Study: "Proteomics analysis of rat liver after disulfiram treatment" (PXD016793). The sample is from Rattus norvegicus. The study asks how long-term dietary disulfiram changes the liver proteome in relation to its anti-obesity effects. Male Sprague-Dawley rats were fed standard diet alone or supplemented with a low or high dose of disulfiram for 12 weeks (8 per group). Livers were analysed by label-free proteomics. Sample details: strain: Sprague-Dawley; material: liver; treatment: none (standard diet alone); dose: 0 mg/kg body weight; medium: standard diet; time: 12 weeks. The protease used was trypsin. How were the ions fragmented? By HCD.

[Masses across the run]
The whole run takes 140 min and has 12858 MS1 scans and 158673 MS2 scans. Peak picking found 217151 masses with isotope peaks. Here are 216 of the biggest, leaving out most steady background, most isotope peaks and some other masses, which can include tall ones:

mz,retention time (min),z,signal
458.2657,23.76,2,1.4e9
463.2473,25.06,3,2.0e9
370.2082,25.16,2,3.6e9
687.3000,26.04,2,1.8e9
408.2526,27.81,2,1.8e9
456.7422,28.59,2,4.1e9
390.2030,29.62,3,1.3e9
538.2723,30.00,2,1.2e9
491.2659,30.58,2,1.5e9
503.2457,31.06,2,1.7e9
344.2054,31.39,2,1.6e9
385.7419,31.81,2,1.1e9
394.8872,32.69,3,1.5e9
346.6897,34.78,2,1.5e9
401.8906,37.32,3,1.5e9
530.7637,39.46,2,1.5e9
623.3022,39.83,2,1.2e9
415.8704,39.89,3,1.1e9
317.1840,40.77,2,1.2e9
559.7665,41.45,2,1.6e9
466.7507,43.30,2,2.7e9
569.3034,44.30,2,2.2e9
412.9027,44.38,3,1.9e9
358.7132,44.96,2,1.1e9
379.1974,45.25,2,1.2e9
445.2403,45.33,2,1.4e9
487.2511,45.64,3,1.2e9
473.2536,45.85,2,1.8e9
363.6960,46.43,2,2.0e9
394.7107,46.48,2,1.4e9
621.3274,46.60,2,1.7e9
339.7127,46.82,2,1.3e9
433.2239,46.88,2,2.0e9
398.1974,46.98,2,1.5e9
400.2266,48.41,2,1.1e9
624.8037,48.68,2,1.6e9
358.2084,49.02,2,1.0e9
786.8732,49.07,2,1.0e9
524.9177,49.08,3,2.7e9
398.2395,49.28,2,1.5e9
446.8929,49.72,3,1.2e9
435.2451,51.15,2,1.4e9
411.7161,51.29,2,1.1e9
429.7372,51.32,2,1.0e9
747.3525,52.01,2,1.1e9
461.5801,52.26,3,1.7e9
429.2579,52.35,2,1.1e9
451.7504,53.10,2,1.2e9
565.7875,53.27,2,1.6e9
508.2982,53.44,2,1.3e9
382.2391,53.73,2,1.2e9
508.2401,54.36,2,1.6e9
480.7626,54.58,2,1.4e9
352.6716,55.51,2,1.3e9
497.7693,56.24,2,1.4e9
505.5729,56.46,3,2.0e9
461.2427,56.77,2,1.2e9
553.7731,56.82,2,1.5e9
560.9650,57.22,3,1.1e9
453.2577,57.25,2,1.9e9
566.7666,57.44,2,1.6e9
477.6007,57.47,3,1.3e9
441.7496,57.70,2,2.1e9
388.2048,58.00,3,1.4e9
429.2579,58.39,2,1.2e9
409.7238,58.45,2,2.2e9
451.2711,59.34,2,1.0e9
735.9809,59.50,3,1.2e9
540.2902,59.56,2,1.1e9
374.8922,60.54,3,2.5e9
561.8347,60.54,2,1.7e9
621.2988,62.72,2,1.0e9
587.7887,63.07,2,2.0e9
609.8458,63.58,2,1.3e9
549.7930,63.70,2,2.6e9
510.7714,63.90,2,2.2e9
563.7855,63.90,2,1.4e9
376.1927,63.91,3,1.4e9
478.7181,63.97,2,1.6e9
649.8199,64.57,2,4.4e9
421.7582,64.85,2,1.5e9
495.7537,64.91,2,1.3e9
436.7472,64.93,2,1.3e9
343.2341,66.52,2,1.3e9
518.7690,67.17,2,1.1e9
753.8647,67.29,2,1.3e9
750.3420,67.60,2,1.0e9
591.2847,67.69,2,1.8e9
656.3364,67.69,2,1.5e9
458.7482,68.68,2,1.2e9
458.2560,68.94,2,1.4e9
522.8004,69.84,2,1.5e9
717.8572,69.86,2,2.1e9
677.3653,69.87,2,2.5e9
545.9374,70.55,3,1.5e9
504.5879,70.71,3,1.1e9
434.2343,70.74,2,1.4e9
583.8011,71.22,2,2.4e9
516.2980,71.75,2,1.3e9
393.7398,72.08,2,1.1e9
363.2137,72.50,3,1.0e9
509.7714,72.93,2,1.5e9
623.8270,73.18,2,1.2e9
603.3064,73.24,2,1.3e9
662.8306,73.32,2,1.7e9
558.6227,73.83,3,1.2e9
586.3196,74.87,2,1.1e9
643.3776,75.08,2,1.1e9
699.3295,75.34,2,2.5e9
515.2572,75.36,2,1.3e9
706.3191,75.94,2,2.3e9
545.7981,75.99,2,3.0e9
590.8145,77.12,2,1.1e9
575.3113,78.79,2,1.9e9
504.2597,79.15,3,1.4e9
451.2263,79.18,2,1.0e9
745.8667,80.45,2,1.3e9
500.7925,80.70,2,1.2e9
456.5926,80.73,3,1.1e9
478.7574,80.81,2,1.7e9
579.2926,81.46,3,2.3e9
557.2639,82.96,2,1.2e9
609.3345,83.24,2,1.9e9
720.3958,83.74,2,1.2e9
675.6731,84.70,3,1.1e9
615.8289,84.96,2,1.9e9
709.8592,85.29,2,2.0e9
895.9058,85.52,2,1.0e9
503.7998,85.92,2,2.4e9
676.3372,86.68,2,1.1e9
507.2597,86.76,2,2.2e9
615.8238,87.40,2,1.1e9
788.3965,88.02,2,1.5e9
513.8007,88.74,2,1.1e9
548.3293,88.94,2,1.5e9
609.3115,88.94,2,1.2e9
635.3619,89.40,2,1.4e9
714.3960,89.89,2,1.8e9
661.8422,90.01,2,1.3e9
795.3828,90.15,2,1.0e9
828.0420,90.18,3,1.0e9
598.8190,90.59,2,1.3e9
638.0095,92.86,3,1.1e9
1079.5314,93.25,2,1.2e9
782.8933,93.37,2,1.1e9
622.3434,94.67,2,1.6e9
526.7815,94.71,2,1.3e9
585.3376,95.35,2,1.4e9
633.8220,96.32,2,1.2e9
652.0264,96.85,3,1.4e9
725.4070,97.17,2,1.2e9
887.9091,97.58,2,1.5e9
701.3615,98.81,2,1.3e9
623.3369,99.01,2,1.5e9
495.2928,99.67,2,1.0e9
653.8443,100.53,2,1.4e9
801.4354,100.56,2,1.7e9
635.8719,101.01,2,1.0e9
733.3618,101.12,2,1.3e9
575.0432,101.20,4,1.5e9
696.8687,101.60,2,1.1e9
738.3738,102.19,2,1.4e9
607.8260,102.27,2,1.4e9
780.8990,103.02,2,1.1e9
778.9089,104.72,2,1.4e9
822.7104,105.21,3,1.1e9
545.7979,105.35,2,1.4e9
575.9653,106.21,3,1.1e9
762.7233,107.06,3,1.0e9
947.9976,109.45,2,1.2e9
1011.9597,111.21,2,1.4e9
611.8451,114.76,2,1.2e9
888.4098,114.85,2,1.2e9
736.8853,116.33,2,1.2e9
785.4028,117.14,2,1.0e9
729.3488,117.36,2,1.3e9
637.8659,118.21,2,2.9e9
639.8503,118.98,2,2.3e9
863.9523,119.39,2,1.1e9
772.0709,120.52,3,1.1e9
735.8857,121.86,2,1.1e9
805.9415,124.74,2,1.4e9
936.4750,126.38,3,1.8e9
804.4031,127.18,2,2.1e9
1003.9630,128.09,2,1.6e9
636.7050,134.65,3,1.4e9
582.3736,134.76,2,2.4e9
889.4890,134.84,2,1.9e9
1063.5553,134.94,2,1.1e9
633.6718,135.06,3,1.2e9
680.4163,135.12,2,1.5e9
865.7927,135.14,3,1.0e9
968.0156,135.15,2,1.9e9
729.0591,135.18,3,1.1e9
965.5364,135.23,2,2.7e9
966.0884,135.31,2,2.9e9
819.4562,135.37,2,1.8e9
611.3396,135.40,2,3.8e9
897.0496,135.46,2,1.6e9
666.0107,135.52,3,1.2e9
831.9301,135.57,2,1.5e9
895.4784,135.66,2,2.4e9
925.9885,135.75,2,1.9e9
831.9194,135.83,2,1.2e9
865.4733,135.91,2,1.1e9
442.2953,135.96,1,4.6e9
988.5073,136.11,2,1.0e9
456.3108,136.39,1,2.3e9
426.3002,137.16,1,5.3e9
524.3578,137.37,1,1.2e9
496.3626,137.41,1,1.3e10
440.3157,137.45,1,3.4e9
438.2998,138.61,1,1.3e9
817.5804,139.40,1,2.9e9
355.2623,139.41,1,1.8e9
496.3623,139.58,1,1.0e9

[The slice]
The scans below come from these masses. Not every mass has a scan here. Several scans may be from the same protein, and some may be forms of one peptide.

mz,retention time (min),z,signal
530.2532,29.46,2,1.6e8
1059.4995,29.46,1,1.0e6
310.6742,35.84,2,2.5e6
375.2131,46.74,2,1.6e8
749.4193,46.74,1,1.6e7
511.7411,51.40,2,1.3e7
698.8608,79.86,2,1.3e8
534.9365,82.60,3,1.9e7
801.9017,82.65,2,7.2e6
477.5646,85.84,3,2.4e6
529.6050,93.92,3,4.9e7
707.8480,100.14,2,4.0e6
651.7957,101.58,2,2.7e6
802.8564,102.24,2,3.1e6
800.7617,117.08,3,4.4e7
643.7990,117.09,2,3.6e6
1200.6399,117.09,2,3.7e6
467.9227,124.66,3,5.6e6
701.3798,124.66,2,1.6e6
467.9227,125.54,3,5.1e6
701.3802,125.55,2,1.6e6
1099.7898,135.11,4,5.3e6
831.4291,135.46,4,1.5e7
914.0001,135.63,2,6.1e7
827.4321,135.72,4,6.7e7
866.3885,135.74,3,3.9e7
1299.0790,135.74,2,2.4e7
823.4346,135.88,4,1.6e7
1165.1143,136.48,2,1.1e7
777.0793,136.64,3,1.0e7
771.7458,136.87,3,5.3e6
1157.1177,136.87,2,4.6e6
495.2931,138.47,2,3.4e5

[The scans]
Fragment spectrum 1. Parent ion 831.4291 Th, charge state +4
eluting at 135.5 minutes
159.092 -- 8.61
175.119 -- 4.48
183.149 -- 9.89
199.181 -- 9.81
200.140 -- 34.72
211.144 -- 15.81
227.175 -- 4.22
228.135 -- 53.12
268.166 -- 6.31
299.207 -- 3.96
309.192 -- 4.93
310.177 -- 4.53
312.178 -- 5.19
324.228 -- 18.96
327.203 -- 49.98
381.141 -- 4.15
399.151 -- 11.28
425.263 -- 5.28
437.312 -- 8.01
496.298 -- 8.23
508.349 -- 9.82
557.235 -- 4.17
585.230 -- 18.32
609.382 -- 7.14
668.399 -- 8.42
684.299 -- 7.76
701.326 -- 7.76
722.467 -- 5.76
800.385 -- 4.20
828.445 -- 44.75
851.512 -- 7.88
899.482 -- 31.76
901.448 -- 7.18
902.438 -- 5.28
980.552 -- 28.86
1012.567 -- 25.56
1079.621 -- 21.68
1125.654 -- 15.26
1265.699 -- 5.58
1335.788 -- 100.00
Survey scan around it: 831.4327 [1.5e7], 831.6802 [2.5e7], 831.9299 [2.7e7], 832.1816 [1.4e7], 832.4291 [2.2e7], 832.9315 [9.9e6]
Peak annotations: y1 +R at 175.119; b2 +LL at 227.175; a2 at 199.181
Top hit: LLGGLDM(+15.99)LILNHITQTTM(+15.99)SLFHDDIHSVR [low, 60%]; or other [low, 40%]
From: 11-beta-hydroxysteroid dehydrogenase 1 (Hsd11b1, P16232), if the peptide is right

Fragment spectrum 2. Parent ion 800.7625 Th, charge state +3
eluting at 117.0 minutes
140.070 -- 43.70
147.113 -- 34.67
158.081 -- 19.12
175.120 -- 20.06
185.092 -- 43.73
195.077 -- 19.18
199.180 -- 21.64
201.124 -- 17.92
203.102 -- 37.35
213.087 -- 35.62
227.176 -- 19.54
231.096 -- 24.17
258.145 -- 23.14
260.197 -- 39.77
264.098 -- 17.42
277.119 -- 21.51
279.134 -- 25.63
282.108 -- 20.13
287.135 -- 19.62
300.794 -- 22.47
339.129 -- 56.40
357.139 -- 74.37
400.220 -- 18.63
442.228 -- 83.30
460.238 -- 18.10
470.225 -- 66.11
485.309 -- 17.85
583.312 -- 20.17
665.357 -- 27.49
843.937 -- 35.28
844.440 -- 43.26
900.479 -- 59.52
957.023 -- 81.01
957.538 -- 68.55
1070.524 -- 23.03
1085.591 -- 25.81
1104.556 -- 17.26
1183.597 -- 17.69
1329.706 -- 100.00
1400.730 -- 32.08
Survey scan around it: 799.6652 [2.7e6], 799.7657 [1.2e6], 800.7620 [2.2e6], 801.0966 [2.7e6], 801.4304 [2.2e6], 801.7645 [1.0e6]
Peak annotations: y1 +K at 147.113; y2 +I at 260.197; y9 at 1104.556; y11 +PK at 1329.706; y11 2+ at 665.357; y12 +A at 1400.730; y15 2+ +SQA at 843.937; y16 2+ +L at 900.479; y17 2+ +I at 957.023; y20 2+ +SGI at 1085.591; b2 +ET at 231.096; b2-H2O at 213.087; b4-H2O at 357.139; b5-H2O at 470.225; b6-H2O at 583.312; a2 at 203.102; int(II-CO) at 199.180; int(LS) at 201.124; int(II) at 227.176; int(KE) at 258.145; int(SQA) at 287.135; int(LSQA) at 400.220; y15 2+ 13C at 844.440
Top hit: ETSGIILSQAAPKEEC(+57.02)ALEIIK [fairly high, 90%]
From: 11-beta-hydroxysteroid dehydrogenase 1 (Hsd11b1, P16232)

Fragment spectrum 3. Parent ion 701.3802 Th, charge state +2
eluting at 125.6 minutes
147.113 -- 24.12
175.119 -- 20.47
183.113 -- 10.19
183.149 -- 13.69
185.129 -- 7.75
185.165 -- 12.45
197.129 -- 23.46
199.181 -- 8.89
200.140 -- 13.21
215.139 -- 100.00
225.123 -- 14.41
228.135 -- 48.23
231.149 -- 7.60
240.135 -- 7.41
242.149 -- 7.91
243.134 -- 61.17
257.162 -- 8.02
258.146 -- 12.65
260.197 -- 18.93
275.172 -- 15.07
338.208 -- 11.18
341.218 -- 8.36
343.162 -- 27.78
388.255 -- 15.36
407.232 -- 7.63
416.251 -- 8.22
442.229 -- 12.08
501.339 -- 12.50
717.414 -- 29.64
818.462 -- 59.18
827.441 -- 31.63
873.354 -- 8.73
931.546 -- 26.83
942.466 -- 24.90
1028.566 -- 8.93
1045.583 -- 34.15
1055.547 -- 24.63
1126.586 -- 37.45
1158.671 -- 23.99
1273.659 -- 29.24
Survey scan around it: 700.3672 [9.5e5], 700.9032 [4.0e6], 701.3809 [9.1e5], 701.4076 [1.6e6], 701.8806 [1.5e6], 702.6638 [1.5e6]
Peak annotations: y1 +R at 175.119; y7 at 827.441; y8 +D at 942.466; y9 +L at 1055.547; y10 +A at 1126.586; y11 +F at 1273.659
Top hit: KFALDGFFSTIR [high, 99%]
From: 11-beta-hydroxysteroid dehydrogenase 1 (Hsd11b1, P16232)

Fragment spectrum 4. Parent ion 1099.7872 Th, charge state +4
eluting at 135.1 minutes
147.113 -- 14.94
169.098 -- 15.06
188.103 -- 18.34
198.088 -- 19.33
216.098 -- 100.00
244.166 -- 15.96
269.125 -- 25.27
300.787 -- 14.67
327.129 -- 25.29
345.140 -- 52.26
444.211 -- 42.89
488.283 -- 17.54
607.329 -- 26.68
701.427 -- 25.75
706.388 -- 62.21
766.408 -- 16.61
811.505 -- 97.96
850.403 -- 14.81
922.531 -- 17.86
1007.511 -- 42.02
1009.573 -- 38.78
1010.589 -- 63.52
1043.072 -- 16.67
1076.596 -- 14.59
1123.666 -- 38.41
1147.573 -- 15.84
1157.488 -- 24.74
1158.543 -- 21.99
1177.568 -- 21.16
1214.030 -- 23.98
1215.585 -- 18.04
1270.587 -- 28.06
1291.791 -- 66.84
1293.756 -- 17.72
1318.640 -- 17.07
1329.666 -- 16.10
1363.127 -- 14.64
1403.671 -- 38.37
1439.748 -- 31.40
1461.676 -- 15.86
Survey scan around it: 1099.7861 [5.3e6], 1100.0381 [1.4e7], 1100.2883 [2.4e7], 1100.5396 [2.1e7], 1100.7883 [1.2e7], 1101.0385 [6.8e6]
Peak annotations: y1 +K at 147.113; y7 at 701.427; y10 +FLD at 1076.596; y11 2+ +H at 607.329; y13 +PE at 1439.748; y18 2+ at 1007.511; y24 2+ at 1403.671; b2 +NT at 216.098; b3 +E at 345.140; b4 +V at 444.211; b2-H2O at 198.088; b3-H2O at 327.129; b7-NH3 at 850.403; a2 at 188.103
Top hit: NTEVYFILSSALHDPQYFEQPDTFNPEHFLDANGALKK [fairly high, 90%]
From: Cytochrome P450 2B3 (Cyp2b3, P13107)

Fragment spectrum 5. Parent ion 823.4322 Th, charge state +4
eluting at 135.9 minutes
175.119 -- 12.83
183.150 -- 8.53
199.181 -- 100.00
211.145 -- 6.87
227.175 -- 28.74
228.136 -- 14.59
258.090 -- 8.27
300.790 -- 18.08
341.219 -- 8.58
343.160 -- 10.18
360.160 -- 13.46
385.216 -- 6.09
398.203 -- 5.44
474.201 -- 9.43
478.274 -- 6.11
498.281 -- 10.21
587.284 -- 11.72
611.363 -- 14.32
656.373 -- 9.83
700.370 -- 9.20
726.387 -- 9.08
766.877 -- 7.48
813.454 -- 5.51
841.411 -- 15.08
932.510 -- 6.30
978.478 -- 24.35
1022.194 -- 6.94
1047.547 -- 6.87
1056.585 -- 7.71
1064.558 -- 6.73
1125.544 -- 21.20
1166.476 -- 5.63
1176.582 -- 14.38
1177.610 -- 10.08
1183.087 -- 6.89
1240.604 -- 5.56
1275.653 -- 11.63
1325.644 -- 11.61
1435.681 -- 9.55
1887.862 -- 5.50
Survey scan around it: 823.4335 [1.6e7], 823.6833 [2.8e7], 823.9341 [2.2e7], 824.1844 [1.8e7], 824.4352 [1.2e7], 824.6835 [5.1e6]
Peak annotations: y1 +R at 175.119; y4 +HSV at 498.281; y5 +I at 611.363; y6 +D at 726.387; y7 +D at 841.411; y8 +H at 978.478; y9 +F at 1125.544; y11 +SL at 1325.644; y20 2+ at 1183.087; y27 3+ at 1022.194; b2 +LL at 227.175; b4 +GG at 341.219; b7 +LDM at 700.370; b8 +L at 813.454; a2 at 199.181; int(LN) at 228.136; int(GGLD) at 343.160; int(LDM) at 360.160; int(ILNH) at 478.274
Top hit: LLGGLDMLILNHITQTTMSLFHDDIHSVR [fairly high, 90%]
From: 11-beta-hydroxysteroid dehydrogenase 1 (Hsd11b1, P16232)

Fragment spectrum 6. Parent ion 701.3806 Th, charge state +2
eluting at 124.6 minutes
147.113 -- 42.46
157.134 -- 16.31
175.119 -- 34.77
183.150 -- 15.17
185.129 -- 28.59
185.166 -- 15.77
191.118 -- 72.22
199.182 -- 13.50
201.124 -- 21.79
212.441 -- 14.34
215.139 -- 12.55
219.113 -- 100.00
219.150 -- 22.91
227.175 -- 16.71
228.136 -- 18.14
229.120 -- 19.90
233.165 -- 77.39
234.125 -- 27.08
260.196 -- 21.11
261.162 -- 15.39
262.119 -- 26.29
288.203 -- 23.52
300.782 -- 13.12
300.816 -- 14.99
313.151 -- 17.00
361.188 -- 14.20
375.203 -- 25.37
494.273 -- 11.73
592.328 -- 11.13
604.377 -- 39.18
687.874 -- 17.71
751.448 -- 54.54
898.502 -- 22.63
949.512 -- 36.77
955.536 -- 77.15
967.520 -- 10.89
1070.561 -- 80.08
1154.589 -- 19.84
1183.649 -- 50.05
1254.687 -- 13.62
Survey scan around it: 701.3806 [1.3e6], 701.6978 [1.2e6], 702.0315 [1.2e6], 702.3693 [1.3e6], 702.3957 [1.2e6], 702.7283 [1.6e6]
Peak annotations: y1 +K at 147.113; y5 at 604.377; y6 +F at 751.448; y8 +GF at 955.536; y9 +D at 1070.561; y10 +L at 1183.649; y10 2+ at 592.328; y11 +A at 1254.687; b2 +FA at 219.113; a2 at 191.118; int(AL-CO) at 157.134; int(AL) at 185.129; int(LD-CO) at 201.124; int(TI) at 215.139; int(LD) at 229.120
Top hit: FALDGFFSTIRK [high, 99%]
From: 11-beta-hydroxysteroid dehydrogenase 1 (Hsd11b1, P16232)

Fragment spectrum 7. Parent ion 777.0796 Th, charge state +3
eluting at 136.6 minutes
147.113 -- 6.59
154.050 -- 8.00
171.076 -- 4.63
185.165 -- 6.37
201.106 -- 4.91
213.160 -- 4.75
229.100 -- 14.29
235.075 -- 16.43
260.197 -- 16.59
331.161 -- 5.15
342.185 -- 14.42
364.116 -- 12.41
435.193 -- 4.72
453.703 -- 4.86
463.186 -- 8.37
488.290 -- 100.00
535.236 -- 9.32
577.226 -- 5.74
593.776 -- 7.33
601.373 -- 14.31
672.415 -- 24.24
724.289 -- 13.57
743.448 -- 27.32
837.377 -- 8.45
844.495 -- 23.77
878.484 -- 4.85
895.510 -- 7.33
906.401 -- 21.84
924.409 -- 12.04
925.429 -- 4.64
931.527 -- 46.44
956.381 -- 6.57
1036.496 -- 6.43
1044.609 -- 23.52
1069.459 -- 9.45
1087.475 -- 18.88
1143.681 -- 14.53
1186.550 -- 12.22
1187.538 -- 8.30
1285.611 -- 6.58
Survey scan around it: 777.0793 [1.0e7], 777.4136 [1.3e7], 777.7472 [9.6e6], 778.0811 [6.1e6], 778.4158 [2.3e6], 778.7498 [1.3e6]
Peak annotations: y1 +K at 147.113; y2 +L at 260.197; y4 +PM at 488.290; y5 +L at 601.373; y6 +A at 672.415; y7 +A at 743.448; y8 +T at 844.495; y9 +S at 931.527; y10 +L at 1044.609; y11 +V at 1143.681; b2 +SM(+15.99) at 235.075; b3 +E at 364.116; b4 +V at 463.186; b5 +N at 577.226; b7 +FL at 837.377; b8 +S at 924.409; b9 +Y at 1087.475; b10 +V at 1186.550; b11 +V at 1285.611; b2-CH4SO at 171.076; b8-H2O at 906.401; b9-H2O at 1069.459; a4 at 435.193; int(VL-CO) at 185.165; int(PM-CO) at 201.106; int(VL) at 213.160; int(PM) at 229.100; int(STAA) at 331.161; int(LPM) at 342.185
Top hit: SM(+15.99)EVNFLSYVVLSTAALPMLK [high, 99%]
From: 11-beta-hydroxysteroid dehydrogenase 1 (Hsd11b1, P16232)

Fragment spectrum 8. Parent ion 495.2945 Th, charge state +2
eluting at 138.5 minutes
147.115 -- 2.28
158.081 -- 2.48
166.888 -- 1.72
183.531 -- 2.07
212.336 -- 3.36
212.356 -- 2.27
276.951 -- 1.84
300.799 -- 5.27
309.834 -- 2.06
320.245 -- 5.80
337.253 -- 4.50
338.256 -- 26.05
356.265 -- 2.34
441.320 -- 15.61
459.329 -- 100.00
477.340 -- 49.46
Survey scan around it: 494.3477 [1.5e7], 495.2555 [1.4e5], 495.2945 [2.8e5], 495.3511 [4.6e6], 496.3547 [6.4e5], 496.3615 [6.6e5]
Peak annotations: y1 +K at 147.115; y4 +ALK at 459.329; y4-H2O at 441.320
Top hit: AGMSLAALKK [low, 60%]; or other [low, 40%]
From: Histone H1t (H1-6, P06349), if the peptide is right

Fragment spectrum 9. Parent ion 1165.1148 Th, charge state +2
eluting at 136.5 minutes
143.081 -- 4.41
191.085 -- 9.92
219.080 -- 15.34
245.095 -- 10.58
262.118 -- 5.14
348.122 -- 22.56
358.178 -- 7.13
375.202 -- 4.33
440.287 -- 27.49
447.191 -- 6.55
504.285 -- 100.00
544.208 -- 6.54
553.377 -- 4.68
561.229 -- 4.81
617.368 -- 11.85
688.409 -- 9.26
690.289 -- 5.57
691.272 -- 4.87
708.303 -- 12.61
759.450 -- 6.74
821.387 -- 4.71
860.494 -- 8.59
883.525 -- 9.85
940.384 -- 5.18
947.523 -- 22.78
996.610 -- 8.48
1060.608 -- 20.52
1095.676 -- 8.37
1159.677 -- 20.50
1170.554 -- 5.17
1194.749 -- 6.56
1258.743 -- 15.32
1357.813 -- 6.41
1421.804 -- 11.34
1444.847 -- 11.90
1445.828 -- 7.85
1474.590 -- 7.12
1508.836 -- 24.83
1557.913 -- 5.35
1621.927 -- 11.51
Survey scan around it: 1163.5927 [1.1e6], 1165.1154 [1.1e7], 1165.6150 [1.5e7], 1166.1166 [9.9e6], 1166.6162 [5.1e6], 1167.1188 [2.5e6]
Peak annotations: y4 at 504.285; y5 +L at 617.368; y6 +A at 688.409; y7 +A at 759.450; y8 +T at 860.494; y9 +S at 947.523; y10 +L at 1060.608; y11 +V at 1159.677; y12 +V at 1258.743; y13 +Y at 1421.804; y14 +S at 1508.836; y15 +L at 1621.927; b2 +SM at 219.080; b3 +E at 348.122; b4 +V at 447.191; b5 +N at 561.229; b6 +F at 708.303; b7 +L at 821.387; b10 +SYV at 1170.554; y4-CH4SO at 440.287; y9-CH4SO at 883.525; y10-CH4SO at 996.610; y11-CH4SO at 1095.676; y12-CH4SO at 1194.749; y13-CH4SO at 1357.813; y14-CH4SO at 1444.847; b5-NH3 at 544.208; b6-H2O at 690.289; b6-NH3 at 691.272; a2 at 191.085; int(AA) at 143.081; int(PM(+15.99)) at 245.095; int(NF) at 262.118; int(LPM(+15.99)) at 358.178; int(NFL) at 375.202
Top hit: SMEVNFLSYVVLSTAALPM(+15.99)LK [high, 99%]
From: 11-beta-hydroxysteroid dehydrogenase 1 (Hsd11b1, P16232)

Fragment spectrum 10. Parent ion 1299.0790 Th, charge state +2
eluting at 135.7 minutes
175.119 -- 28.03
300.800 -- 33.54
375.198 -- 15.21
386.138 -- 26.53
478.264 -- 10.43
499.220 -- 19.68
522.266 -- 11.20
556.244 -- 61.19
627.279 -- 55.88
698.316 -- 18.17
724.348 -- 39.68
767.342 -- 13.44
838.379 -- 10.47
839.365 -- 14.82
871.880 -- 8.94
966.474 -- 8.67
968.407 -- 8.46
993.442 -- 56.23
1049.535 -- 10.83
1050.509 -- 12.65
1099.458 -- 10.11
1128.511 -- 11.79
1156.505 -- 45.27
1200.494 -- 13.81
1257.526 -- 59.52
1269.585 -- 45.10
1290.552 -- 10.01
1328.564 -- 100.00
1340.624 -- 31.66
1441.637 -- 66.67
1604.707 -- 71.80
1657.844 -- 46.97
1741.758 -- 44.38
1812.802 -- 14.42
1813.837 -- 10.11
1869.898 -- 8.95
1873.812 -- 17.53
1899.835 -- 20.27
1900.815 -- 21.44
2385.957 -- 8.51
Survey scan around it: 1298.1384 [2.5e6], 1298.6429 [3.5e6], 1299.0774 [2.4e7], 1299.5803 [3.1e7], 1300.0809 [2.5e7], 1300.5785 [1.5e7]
Peak annotations: y1 +R at 175.119; y3 +AE at 375.198; y4 +F at 522.266; y6 +MA at 724.348; y7 +D at 839.365; y8 +E at 968.407; y9 +M at 1099.458; y10 +T at 1200.494; y11 +G at 1257.526; y12 +A at 1328.564; y13 +I at 1441.637; y14 +Y at 1604.707; y15 +H at 1741.758; y16 +A at 1812.802; y17 +S at 1899.835; b3 +C(+39.99)LE at 386.138; b4 +L at 499.220; b5 +G at 556.244; b6 +A at 627.279; b7 +A at 698.316; b10 +SAH at 993.442; b11 +Y at 1156.505; b12 +I at 1269.585; b13 +A at 1340.624; b18 at 1873.812; b8-H2O at 767.342; b9-H2O at 838.379; a11 at 1128.511; p-NH3 2+ at 1290.552
Top hit: C(+39.99)LELGAASAHYIAGTMEDMAFAER [medium, 70%]; or other [very low, 30%]
From: 11-beta-hydroxysteroid dehydrogenase 1 (Hsd11b1, P16232), if the peptide is right

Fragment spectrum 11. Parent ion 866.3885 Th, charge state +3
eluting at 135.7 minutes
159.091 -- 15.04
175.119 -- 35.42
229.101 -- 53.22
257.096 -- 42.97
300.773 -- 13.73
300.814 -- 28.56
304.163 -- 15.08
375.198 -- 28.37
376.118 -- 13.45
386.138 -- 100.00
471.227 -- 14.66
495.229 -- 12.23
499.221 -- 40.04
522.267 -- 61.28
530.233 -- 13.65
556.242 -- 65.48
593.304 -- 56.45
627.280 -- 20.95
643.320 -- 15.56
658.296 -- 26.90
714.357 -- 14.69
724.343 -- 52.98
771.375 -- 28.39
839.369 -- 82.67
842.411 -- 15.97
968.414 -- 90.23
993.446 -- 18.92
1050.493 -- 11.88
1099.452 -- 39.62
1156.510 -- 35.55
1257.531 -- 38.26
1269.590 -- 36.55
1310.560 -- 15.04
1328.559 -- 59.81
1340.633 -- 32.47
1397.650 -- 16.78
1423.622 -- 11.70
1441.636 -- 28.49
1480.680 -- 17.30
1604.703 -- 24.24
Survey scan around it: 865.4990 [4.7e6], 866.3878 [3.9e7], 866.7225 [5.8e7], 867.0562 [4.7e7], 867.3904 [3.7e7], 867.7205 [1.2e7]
Peak annotations: y1 +R at 175.119; y2 +E at 304.163; y3 +A at 375.198; y4 +F at 522.267; y5 +A at 593.304; y6 +M at 724.343; y7 +D at 839.369; y8 +E at 968.414; y9 +M at 1099.452; y11 +GT at 1257.531; y12 +A at 1328.559; y13 +I at 1441.636; y14 +Y at 1604.703; b2 +C(+39.99)L at 257.096; b3 +E at 386.138; b4 +L at 499.221; b5 +G at 556.242; b6 +A at 627.280; b10 at 993.446; b11 +Y at 1156.510; b12 +I at 1269.590; b13 +A at 1340.633; b14 +G at 1397.650; y12-H2O at 1310.560; y13-H2O at 1423.622; b15-H2O at 1480.680; a2 at 229.101; a4 at 471.227; int(MED) at 376.118
Top hit: C(+39.99)LELGAASAHYIAGTMEDMAFAER [medium, 75%]; or other [very low, 25%]
From: 11-beta-hydroxysteroid dehydrogenase 1 (Hsd11b1, P16232), if the peptide is right

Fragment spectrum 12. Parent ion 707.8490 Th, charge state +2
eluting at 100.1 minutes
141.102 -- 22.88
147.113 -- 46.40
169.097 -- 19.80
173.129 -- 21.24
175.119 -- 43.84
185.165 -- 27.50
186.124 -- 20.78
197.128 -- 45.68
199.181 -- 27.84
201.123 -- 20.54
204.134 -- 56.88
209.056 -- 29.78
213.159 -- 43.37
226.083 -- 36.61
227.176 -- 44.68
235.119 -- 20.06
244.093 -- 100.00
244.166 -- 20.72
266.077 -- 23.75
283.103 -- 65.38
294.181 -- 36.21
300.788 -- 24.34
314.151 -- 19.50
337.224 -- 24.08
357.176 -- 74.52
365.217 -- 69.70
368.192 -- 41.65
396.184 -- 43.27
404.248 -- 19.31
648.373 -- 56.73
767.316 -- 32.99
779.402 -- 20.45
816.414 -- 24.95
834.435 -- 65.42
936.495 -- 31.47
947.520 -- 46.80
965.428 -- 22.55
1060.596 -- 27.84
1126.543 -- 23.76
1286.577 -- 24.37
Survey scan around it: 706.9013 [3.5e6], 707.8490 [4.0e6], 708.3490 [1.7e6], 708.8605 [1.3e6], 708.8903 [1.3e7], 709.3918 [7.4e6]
Peak annotations: y1 +K at 147.113; y2 +G at 204.134; y4 +SI at 404.248; y6 +PF at 648.373; y7 +M at 779.402; y10 +EAF at 1126.543; y11 +C(+57.02) at 1286.577; b6 at 767.316; y2-H2O at 186.124
Top hit: KC(+57.02)EAFMPFSIGK [high, 99%]
From: Cytochrome P450 2B3 (Cyp2b3, P13107)

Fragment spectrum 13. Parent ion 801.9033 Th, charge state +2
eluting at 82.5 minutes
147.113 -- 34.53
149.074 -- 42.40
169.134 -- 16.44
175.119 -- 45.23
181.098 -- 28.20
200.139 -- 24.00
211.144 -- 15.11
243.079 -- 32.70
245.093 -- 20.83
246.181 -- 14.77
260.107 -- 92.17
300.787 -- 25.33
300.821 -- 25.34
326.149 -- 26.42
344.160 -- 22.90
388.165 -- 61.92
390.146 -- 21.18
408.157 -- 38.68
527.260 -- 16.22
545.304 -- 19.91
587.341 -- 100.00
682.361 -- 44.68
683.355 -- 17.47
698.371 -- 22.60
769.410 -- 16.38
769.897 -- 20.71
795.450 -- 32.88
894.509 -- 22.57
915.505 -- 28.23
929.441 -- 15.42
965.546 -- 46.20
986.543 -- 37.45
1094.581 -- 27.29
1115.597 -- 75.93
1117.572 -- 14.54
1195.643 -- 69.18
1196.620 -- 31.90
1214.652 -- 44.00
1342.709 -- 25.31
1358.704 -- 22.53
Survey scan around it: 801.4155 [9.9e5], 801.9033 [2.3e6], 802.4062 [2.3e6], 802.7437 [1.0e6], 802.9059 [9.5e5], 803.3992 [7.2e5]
Peak annotations: y1 +R at 175.119; y4 +EIQ at 545.304; y5 +H at 682.361; y6 +I at 795.450; y7 +V at 894.509; y8 +A at 965.546; y9 +E at 1094.581; y10 +T at 1195.643; y11 +Y at 1358.704; b2 +M(+15.99)P at 245.093; b3 +Y at 408.157; b2-CH4SO at 181.098; b3-CH4SO at 344.160; b3-H2O at 390.146; p-CH4SO 2+ at 769.897
Top hit: M(+15.99)PYTEAVIHEIQR [high, 99%]
From: Cytochrome P450 2B3 (Cyp2b3, P13107) (or a close relative)

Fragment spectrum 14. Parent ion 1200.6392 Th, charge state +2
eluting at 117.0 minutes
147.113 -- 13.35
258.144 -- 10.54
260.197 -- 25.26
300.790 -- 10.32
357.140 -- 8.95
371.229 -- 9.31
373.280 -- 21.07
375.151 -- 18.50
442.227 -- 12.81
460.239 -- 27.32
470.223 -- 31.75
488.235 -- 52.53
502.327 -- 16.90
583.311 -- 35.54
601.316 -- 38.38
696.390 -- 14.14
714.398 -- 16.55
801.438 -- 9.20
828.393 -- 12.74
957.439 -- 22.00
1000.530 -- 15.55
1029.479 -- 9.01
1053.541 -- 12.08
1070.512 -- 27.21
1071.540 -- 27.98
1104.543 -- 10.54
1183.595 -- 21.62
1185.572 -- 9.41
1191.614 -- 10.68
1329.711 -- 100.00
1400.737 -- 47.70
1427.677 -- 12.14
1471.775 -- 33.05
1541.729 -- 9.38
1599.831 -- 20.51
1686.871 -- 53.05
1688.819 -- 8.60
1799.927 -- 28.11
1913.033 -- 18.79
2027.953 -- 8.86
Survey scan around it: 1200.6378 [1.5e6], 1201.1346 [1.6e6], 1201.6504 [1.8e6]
The same neutral mass as scan 2, in a different charge state and at about the same time. Shared peaks include scan 2's y1, y2, y9, y11 and y12.
Peak annotations: y1 +K at 147.113; y2 +I at 260.197; y3 +I at 373.280; y4 +E at 502.327; y9 at 1104.543; y11 +PK at 1329.711; y12 +A at 1400.737; y13 +A at 1471.775; y14 +Q at 1599.831; y15 +S at 1686.871; y16 +L at 1799.927; y17 +I at 1913.033; b4 at 375.151; b5 +I at 488.235; b6 +I at 601.316; b7 +L at 714.398; b8 +S at 801.438; b10 +QA at 1000.530; b4-H2O at 357.140; b5-H2O at 470.223; b6-H2O at 583.311; b7-H2O at 696.390; b11-H2O at 1053.541; a5 at 460.239; p-H2O 2+ at 1191.614; int(KE) at 258.144; int(SGII) at 371.229
Top hit: ETSGIILSQAAPKEEC(+57.02)ALEIIK [high, 99%]
From: 11-beta-hydroxysteroid dehydrogenase 1 (Hsd11b1, P16232)

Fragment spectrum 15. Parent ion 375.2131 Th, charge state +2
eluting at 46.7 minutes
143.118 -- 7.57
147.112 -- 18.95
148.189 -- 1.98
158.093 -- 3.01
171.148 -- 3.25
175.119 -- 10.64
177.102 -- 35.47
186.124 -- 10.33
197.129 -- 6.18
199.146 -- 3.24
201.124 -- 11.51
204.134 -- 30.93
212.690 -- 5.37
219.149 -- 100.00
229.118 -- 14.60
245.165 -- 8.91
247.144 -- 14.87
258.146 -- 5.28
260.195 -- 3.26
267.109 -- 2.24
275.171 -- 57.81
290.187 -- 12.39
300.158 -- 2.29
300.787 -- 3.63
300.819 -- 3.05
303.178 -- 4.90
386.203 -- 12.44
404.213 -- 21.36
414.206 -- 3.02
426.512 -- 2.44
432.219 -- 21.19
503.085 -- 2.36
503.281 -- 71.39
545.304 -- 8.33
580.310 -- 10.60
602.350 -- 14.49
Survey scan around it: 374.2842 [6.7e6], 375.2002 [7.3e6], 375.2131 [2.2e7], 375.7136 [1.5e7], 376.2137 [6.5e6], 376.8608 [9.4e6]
Peak annotations: y1 +K at 147.112; y2 +G at 204.134; y3 +A at 275.171; y4 +E at 404.213; y5 +V at 503.281; y6 +V at 602.350; b2 +FV at 247.144; y2-H2O at 186.124; y3-NH3 at 258.146; y4-H2O at 386.203; a2 at 219.149; int(VV-CO) at 171.148; int(VV) at 199.146; int(VE-CO) at 201.124; int(VE) at 229.118
Top hit: FVVEAGK [high, 99%]
From: 11-beta-hydroxysteroid dehydrogenase 1 (Hsd11b1, P16232)

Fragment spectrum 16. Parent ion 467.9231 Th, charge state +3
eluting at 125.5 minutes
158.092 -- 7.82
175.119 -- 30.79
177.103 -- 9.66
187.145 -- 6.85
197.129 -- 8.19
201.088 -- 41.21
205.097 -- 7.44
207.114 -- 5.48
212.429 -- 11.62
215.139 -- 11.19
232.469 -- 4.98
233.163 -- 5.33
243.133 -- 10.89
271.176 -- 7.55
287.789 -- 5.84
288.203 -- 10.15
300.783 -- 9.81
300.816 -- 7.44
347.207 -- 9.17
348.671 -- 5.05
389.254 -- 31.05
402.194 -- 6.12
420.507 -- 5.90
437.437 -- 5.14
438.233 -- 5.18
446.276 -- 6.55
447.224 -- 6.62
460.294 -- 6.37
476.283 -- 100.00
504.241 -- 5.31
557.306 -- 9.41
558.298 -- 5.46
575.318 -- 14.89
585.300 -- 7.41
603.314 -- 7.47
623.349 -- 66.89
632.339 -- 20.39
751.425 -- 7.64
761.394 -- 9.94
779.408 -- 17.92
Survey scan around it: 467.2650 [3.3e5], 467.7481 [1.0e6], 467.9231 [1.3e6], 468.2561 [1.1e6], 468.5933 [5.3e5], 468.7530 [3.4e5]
Peak annotations: y1 +R at 175.119; y2 +I at 288.203; y3 +T at 389.254; y4 +S at 476.283; y5 +F at 623.349; b3 +KFA at 347.207; b4 +L at 460.294; b5 +D at 575.318; b6 +G at 632.339; b7 +F at 779.408; y1-NH3 at 158.092; y2-NH3 at 271.176; b5-H2O at 557.306; b5-NH3 at 558.298; b7-H2O at 761.394; int(GF-CO) at 177.103; int(TI-CO) at 187.145; int(TI-H2O) at 197.129; int(GF) at 205.097; int(TI) at 215.139; int(FALD) at 447.224
Top hit: KFALDGFFSTIR [high, 99%]
From: 11-beta-hydroxysteroid dehydrogenase 1 (Hsd11b1, P16232)

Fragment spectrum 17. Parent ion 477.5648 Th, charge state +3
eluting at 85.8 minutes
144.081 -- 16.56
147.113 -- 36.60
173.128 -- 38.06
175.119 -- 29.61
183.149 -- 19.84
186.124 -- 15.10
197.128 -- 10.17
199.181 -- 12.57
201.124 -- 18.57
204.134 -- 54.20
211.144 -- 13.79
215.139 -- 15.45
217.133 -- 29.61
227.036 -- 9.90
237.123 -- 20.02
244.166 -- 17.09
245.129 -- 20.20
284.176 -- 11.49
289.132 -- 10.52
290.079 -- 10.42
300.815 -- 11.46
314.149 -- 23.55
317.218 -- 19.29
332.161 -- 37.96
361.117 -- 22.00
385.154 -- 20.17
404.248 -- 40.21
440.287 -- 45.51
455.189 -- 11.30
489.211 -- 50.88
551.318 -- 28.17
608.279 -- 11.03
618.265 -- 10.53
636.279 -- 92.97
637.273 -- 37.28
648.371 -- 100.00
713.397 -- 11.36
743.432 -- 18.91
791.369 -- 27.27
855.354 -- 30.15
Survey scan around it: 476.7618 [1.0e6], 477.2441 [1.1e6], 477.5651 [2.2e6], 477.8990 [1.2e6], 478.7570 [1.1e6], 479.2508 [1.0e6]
Against scan 12, this peptide measures about 15.99 Da heavier. Shared peaks include scan 12's y1, y2, y4 and y6.
Peak annotations: y1 +K at 147.113; y2 +G at 204.134; y3 +I at 317.218; y4 +S at 404.248; y5 +F at 551.318; y6 +P at 648.371; b2 +KC(+57.02) at 289.132; b4 +EA at 489.211; b5 +F at 636.279; y2-H2O at 186.124; b5-H2O at 618.265; int(SI-CO) at 173.128; int(SI) at 201.124; int(PF-CO) at 217.133; int(PF) at 245.129; int(C(+57.02)E) at 290.079; int(PFS-H2O) at 314.149; int(PFS) at 332.161; int(C(+57.02)EA) at 361.117
Top hit: KC(+57.02)EAFM(+15.99)PFSIGK [high, 99%]
From: Cytochrome P450 2B3 (Cyp2b3, P13107)

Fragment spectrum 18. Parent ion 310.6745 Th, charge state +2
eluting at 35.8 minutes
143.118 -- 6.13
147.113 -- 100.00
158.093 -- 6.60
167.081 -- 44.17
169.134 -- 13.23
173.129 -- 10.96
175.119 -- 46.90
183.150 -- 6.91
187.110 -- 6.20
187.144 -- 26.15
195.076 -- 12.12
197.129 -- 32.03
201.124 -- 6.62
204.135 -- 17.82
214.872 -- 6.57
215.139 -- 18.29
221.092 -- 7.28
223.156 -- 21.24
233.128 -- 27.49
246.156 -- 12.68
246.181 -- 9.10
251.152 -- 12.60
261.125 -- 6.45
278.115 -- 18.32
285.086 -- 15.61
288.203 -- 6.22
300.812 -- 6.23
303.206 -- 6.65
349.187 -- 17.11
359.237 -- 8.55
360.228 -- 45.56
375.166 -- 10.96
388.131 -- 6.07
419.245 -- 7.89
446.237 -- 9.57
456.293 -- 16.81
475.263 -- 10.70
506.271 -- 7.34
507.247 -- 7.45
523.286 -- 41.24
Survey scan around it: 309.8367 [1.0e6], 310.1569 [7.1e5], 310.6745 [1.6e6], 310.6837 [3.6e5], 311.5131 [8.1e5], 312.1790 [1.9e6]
Peak annotations: none
Top hit: no reliable match

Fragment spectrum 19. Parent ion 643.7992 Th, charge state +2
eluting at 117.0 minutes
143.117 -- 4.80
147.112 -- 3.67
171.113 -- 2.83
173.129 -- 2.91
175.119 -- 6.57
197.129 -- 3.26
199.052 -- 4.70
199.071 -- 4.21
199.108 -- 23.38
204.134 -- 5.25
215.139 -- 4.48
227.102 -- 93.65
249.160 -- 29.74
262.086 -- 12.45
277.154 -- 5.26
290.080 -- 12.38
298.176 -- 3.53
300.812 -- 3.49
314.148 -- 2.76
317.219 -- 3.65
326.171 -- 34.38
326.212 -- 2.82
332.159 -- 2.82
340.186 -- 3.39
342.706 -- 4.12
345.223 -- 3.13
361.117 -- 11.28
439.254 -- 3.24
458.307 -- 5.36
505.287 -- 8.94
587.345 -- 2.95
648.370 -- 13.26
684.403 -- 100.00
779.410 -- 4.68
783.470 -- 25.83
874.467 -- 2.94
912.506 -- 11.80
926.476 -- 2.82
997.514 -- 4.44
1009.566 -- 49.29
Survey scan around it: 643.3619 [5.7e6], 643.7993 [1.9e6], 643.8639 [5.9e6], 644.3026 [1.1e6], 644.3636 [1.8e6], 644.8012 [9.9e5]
Compared with scan 12, this peptide measures about 128.10 Da lighter. Shared peaks include scan 12's y1, y2, y6 and y7.
Peak annotations: y1 +K at 147.112; y2 +G at 204.134; y3 +I at 317.219; y6 +PFS at 648.370; y7 +M at 779.410; y8 +F at 926.476; y9 +A at 997.514; b2 +C(+57.02)E at 290.080; b3 +A at 361.117; a2 at 262.086
Top hit: C(+57.02)EAFMPFSIGK [fairly high, 90%]
From: Cytochrome P450 2B3 (Cyp2b3, P13107)
Probably co-isolated: LYPEVPEILGR (2+, m/z 643.36): y1 at 175.119; b2 at 277.154; y3 at 345.223; y4 at 458.307; y6 at 684.403; y7 at 783.470; y8 at 912.506; y9 at 1009.566

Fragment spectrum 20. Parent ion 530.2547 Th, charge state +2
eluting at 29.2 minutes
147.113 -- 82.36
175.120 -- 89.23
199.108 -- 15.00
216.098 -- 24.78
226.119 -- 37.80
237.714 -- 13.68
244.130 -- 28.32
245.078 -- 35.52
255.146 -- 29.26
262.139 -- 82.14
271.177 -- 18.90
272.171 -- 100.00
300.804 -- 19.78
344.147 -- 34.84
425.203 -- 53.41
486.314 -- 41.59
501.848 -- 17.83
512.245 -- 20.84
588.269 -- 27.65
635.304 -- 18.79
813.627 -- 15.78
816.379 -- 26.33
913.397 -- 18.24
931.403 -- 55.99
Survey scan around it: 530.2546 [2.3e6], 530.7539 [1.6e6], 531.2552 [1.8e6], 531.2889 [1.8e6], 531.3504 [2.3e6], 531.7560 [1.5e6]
Peak annotations: y1 +K at 147.113; y2 +D at 262.139; y3 +Y at 425.203; y4 +Y at 588.269; y6 +EV at 816.379; y7 +D at 931.403; b2 +KD at 244.130; b5 +EVY at 635.304; b7 +YD at 913.397; b2-H2O at 226.119; int(DE) at 245.078; int(DEV) at 344.147
Top hit: KDEVYYDK [high, 99%]
From: 11-beta-hydroxysteroid dehydrogenase 1 (Hsd11b1, P16232)

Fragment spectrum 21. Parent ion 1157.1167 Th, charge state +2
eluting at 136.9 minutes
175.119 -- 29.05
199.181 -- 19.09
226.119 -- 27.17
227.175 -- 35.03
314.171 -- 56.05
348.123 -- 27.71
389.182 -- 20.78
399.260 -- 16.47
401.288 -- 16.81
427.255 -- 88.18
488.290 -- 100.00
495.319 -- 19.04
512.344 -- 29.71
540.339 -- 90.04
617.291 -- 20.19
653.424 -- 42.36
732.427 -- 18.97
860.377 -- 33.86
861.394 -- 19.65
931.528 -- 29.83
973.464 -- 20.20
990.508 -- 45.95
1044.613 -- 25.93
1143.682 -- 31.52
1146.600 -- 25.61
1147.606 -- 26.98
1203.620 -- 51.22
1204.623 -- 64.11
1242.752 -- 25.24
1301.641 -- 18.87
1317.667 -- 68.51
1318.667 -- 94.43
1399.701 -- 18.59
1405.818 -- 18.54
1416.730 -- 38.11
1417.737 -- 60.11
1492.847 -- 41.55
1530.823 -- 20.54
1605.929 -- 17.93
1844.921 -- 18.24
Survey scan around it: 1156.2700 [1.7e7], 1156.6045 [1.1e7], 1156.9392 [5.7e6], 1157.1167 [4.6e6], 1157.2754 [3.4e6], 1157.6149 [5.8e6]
Relative to scan 9, this peptide measures about 16.00 Da lighter. Shared peaks include that scan's b3. Moved by the same mass: that scan's y4 to 488.290, y9 to 931.528, y10 to 1044.613, y11 to 1143.682, y12 to 1242.752.
Peak annotations: y4 at 488.290; y9 at 931.528; y10 +L at 1044.613; y11 +V at 1143.682; y12 +V at 1242.752; y13 +Y at 1405.818; y14 +S at 1492.847; y15 +L at 1605.929; b3 +SME at 348.123; int(VVLS) at 399.260
Top hit: SMEVNFLSYVVLSTAALPMLK [fairly high, 90%]
From: 11-beta-hydroxysteroid dehydrogenase 1 (Hsd11b1, P16232)
Probably co-isolated: ILAELLPQYLDQDLYM(+15.99)IVNGGVEETTELLR (3+, m/z 1155.60): y1 at 175.119; b2 at 227.175; y3 at 401.288; b4 at 427.255; b5 at 540.339; b6 at 653.424; y6 at 732.427; y8 at 990.508; y10 at 1146.600; y11 at 1203.620; y12 at 1317.667; y13 at 1416.730

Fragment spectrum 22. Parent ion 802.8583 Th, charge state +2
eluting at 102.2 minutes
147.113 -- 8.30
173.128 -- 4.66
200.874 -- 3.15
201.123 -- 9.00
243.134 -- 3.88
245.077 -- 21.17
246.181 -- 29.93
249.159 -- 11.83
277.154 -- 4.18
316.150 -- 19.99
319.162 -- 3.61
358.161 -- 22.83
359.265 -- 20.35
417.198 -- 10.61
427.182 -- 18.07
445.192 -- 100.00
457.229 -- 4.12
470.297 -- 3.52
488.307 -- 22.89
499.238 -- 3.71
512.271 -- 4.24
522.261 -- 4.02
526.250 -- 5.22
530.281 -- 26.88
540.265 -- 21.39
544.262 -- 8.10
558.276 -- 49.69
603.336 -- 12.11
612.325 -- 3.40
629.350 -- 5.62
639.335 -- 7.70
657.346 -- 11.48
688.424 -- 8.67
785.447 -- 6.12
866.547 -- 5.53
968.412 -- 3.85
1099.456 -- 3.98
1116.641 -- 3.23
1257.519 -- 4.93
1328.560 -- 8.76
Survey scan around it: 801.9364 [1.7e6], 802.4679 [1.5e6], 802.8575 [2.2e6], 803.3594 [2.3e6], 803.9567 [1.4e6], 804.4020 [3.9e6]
Peak annotations: y4 at 522.261; y8 at 968.412; y9 +M at 1099.456; y11 +GT at 1257.519; y12 +A at 1328.560; b2 +YI at 277.154; a2 at 249.159
Top hit: YIAGTMEDMAFAER [fairly high, 85%]; or other [very low, 15%]
From: 11-beta-hydroxysteroid dehydrogenase 1 (Hsd11b1, P16232)

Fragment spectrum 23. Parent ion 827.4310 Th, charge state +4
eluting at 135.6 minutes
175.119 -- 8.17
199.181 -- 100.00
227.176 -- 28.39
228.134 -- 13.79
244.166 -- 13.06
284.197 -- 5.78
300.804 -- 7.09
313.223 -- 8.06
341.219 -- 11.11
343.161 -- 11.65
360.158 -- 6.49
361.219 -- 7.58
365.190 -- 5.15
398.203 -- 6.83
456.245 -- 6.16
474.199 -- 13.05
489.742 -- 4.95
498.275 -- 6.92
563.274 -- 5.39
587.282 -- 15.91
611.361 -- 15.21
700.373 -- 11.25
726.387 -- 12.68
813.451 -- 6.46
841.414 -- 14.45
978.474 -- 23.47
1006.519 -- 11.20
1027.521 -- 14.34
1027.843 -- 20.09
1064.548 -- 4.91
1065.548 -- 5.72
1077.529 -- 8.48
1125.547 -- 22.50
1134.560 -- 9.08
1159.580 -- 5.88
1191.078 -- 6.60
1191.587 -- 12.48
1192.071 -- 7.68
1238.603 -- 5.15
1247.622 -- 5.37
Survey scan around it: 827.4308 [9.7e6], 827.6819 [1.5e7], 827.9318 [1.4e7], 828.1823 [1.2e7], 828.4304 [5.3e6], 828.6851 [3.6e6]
Relative to scan 5, this peptide measures about 16.00 Da heavier. Recurring here: that scan's b8, y1, y4, y5, y6, y7, y8 and y9. Shifted by that mass, divided by the ion's charge: scan 5's y20 2+ to 1191.078, y27 3+ to 1027.521.
Peak annotations: y1 +R at 175.119; y3 +SV at 361.219; y4 +H at 498.275; y5 +I at 611.361; y6 +D at 726.387; y7 +D at 841.414; y8 +H at 978.474; y8 2+ at 489.742; y9 +F at 1125.547; y9 2+ at 563.274; y18 2+ at 1077.529; y19 2+ +N at 1134.560; y20 2+ +L at 1191.078; y21 2+ +I at 1247.622; y27 3+ at 1027.521; b2 +LL at 227.176; b3 +G at 284.197; b4 +G at 341.219; b7 +LDM at 700.373; b8 +L at 813.451; a2 at 199.181; a4 at 313.223; int(LN) at 228.134; int(GGLD) at 343.161; int(LDM) at 360.158; int(LNH) at 365.190; y20 2+ 13C at 1191.587
Top hit: LLGGLDMLILNHITQTTM(+15.99)SLFHDDIHSVR [high, 99%]
From: 11-beta-hydroxysteroid dehydrogenase 1 (Hsd11b1, P16232)

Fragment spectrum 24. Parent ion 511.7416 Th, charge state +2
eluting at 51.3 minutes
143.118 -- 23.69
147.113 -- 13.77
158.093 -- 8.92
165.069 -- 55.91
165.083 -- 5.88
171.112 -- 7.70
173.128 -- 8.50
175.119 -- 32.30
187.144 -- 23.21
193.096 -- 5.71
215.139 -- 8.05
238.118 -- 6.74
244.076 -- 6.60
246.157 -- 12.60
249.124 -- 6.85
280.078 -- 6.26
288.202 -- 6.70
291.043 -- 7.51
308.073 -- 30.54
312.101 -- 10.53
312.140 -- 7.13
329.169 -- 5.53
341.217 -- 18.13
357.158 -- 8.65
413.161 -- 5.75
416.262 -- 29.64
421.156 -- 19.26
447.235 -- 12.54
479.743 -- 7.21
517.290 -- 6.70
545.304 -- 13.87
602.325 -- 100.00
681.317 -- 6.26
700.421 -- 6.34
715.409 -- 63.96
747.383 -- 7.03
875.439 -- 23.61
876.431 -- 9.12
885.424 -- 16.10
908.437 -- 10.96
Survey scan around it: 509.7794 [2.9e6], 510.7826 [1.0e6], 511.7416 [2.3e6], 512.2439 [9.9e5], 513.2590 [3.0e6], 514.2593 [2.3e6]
Peak annotations: y1 +R at 175.119; y2 +A at 246.157; y4 +GI at 416.262; y5 +E at 545.304; y6 +G at 602.325; y7 +L at 715.409; y8 +C(+57.02) at 875.439; b2 +M(+15.99)C(+57.02) at 308.073; b3 +L at 421.156; y1-NH3 at 158.093; b2-CH4SO at 244.076; b3-CH4SO at 357.158; a2 at 280.078; p-CH4SO 2+ at 479.743; int(LG-CO) at 143.118; int(LG) at 171.112
Top hit: M(+15.99)C(+57.02)LGEGIAR [high, 99%]
From: Cytochrome P450 2B3 (Cyp2b3, P13107)

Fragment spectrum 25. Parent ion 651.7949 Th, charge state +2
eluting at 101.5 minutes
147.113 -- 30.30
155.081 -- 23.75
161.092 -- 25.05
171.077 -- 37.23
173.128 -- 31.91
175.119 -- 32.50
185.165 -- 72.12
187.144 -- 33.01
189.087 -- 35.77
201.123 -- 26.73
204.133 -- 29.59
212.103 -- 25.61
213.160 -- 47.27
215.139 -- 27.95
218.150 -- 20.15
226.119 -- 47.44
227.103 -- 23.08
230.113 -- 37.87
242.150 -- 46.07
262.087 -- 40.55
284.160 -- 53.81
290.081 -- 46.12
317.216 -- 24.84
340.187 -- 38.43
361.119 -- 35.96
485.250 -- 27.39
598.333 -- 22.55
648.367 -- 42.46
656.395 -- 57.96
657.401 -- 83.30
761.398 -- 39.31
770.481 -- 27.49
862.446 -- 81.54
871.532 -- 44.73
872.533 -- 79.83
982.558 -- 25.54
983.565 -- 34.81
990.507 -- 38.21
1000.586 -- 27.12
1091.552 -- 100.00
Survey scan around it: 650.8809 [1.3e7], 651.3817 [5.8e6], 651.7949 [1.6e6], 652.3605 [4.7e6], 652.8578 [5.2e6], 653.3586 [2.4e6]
Compared with scan 19, this peptide measures about 15.99 Da heavier. Shared peaks include that scan's b2, b3, y1, y2, y3 and y6.
Peak annotations: y1 +K at 147.113; y2 +G at 204.133; y3 +I at 317.216; y6 +PFS at 648.367; b2 +C(+57.02)E at 290.081; b3 +A at 361.119; a2 at 262.087
Top hit: C(+57.02)EAFM(+15.99)PFSIGK [high, 99%]
From: Cytochrome P450 2B3 (Cyp2b3, P13107)

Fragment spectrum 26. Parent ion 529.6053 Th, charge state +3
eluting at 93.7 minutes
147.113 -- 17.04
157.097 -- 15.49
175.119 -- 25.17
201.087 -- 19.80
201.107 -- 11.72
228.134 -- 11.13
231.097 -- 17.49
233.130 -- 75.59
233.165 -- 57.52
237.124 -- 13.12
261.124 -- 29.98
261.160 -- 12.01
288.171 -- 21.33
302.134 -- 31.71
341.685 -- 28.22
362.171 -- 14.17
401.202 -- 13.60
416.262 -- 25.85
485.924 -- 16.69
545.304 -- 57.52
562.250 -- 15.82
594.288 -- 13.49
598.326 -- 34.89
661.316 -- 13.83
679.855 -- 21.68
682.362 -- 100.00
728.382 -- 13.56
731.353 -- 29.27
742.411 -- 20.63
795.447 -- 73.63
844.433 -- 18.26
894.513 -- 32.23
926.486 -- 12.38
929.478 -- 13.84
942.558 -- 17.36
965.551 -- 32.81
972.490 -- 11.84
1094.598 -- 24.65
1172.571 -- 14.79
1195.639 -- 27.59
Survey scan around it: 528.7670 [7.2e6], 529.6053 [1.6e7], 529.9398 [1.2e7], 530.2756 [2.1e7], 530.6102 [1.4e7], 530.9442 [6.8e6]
Relative to scan 13, the neutral mass is about 16.00 Da lighter. Shared peaks include scan 13's y1, y4, y5, y6, y7, y8, y9 and y10.
Peak annotations: y1 +R at 175.119; y3 +IQ at 416.262; y4 +E at 545.304; y5 +H at 682.362; y5 2+ at 341.685; y6 +I at 795.447; y7 +V at 894.513; y8 +A at 965.551; y9 +E at 1094.598; y10 +T at 1195.639; y10 2+ at 598.326; y11 2+ +Y at 679.855; y12 2+ +P at 728.382; y12 3+ at 485.924; a2 at 201.107; int(EA) at 201.087; int(TE) at 231.097; int(PY-CO) at 233.130; int(PY) at 261.124; int(TEA) at 302.134; int(PYT) at 362.171; int(TEAV) at 401.202; int(PYTEA) at 562.250; int(PYTEAV) at 661.316
Top hit: MPYTEAVIHEIQR [high, 99%]
From: Cytochrome P450 2B3 (Cyp2b3, P13107) (or a close relative)

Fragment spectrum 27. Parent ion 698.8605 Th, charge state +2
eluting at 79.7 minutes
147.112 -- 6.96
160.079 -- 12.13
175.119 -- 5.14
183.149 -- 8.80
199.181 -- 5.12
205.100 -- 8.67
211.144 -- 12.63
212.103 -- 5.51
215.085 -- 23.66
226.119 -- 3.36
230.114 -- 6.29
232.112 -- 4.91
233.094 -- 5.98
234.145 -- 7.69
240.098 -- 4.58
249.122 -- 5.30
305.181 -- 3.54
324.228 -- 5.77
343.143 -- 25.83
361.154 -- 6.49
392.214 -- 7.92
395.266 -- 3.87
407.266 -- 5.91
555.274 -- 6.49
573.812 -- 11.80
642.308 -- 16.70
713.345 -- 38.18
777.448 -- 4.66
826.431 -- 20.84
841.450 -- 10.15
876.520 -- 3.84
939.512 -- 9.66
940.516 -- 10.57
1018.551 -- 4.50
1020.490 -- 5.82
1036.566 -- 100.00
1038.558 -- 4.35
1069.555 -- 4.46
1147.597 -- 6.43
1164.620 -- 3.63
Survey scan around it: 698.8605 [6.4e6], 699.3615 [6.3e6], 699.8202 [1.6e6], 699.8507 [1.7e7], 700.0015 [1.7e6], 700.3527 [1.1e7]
Peak annotations: y1 +K at 147.112; y2 +S at 234.145; y3 +A at 305.181; y4 +S at 392.214; y5 +Y at 555.274; y6 +S at 642.308; y7 +A at 713.345; y8 +I at 826.431; y9 +L at 939.512; y10 +P at 1036.566; y11 +Q at 1164.620; b2 +MT at 233.094; b3 +Q at 361.154; y10-H2O at 1018.551; y11-NH3 at 1147.597; y11-H2O 2+ at 573.812; b2-H2O at 215.085; b3-H2O at 343.143; a2 at 205.100; int(PL-CO) at 183.149; int(PL) at 211.144; int(TQ-H2O) at 212.103; int(QP) at 226.119; int(TQ) at 230.114; int(PLI) at 324.228; int(PLIA) at 395.266; y9 13C at 940.516
Top hit: MTQPLIASYSASK [high, 99%]
From: 11-beta-hydroxysteroid dehydrogenase 1 (Hsd11b1, P16232)

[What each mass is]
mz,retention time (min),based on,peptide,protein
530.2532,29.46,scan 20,KDEVYYDK,Hsd11b1
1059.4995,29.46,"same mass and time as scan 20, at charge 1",KDEVYYDK,Hsd11b1
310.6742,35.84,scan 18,unknown,-
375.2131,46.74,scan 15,FVVEAGK,Hsd11b1
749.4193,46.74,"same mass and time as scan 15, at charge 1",FVVEAGK,Hsd11b1
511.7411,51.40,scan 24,M(+15.99)C(+57.02)LGEGIAR,Cyp2b3
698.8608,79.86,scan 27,MTQPLIASYSASK,Hsd11b1
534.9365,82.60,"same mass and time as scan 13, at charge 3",M(+15.99)PYTEAVIHEIQR,Cyp2b3 (or a close relative)
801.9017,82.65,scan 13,M(+15.99)PYTEAVIHEIQR,Cyp2b3 (or a close relative)
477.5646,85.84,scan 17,KC(+57.02)EAFM(+15.99)PFSIGK,Cyp2b3
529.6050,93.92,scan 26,MPYTEAVIHEIQR,Cyp2b3 (or a close relative)
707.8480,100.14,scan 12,KC(+57.02)EAFMPFSIGK,Cyp2b3
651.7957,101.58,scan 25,C(+57.02)EAFM(+15.99)PFSIGK,Cyp2b3
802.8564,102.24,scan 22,YIAGTMEDMAFAER,Hsd11b1
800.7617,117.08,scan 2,ETSGIILSQAAPKEEC(+57.02)ALEIIK,Hsd11b1
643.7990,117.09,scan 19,C(+57.02)EAFMPFSIGK,Cyp2b3
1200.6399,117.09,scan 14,ETSGIILSQAAPKEEC(+57.02)ALEIIK,Hsd11b1
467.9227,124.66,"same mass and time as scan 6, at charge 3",FALDGFFSTIRK,Hsd11b1
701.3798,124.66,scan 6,FALDGFFSTIRK,Hsd11b1
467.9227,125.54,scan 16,KFALDGFFSTIR,Hsd11b1
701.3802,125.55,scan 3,KFALDGFFSTIR,Hsd11b1
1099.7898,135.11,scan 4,NTEVYFILSSALHDPQYFEQPDTFNPEHFLDANGALKK,Cyp2b3
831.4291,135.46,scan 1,LLGGLDM(+15.99)LILNHITQTTM(+15.99)SLFHDDIHSVR (uncertain),"Hsd11b1, if the peptide is right"
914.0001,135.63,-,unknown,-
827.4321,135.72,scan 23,LLGGLDMLILNHITQTTM(+15.99)SLFHDDIHSVR,Hsd11b1
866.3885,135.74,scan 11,C(+39.99)LELGAASAHYIAGTMEDMAFAER (uncertain),"Hsd11b1, if the peptide is right"
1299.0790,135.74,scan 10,C(+39.99)LELGAASAHYIAGTMEDMAFAER (uncertain),"Hsd11b1, if the peptide is right"
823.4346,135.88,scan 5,LLGGLDMLILNHITQTTMSLFHDDIHSVR,Hsd11b1
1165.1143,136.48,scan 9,SMEVNFLSYVVLSTAALPM(+15.99)LK,Hsd11b1
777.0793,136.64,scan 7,SM(+15.99)EVNFLSYVVLSTAALPMLK,Hsd11b1
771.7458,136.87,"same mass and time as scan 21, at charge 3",SMEVNFLSYVVLSTAALPMLK,Hsd11b1
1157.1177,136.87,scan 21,SMEVNFLSYVVLSTAALPMLK,Hsd11b1
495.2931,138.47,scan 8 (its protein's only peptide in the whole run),AGMSLAALKK (uncertain),"H1-6, if the peptide is right (rests on one peptide)"

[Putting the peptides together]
- Scans 2, 3, 5, 6, 7, 9, 14, 15, 16, 20, 21, 22, 23 and 27: 9 peptides of 11-beta-hydroxysteroid dehydrogenase 1 (Hsd11b1, P16232). These scans cover residues 84-133, 135-155, 171-195, 222-243 and 249-256 of its 288 residues. Scans 1, 10 and 11 may belong here too.
- Scans 4, 12, 13, 17, 19, 24, 25 and 26: 5 peptides of Cytochrome P450 2B3 (Cyp2b3, P13107). These scans cover residues 346-358, 385-433 and 435-443 of its 491 residues. 1 of the peptides could also come from a close relative.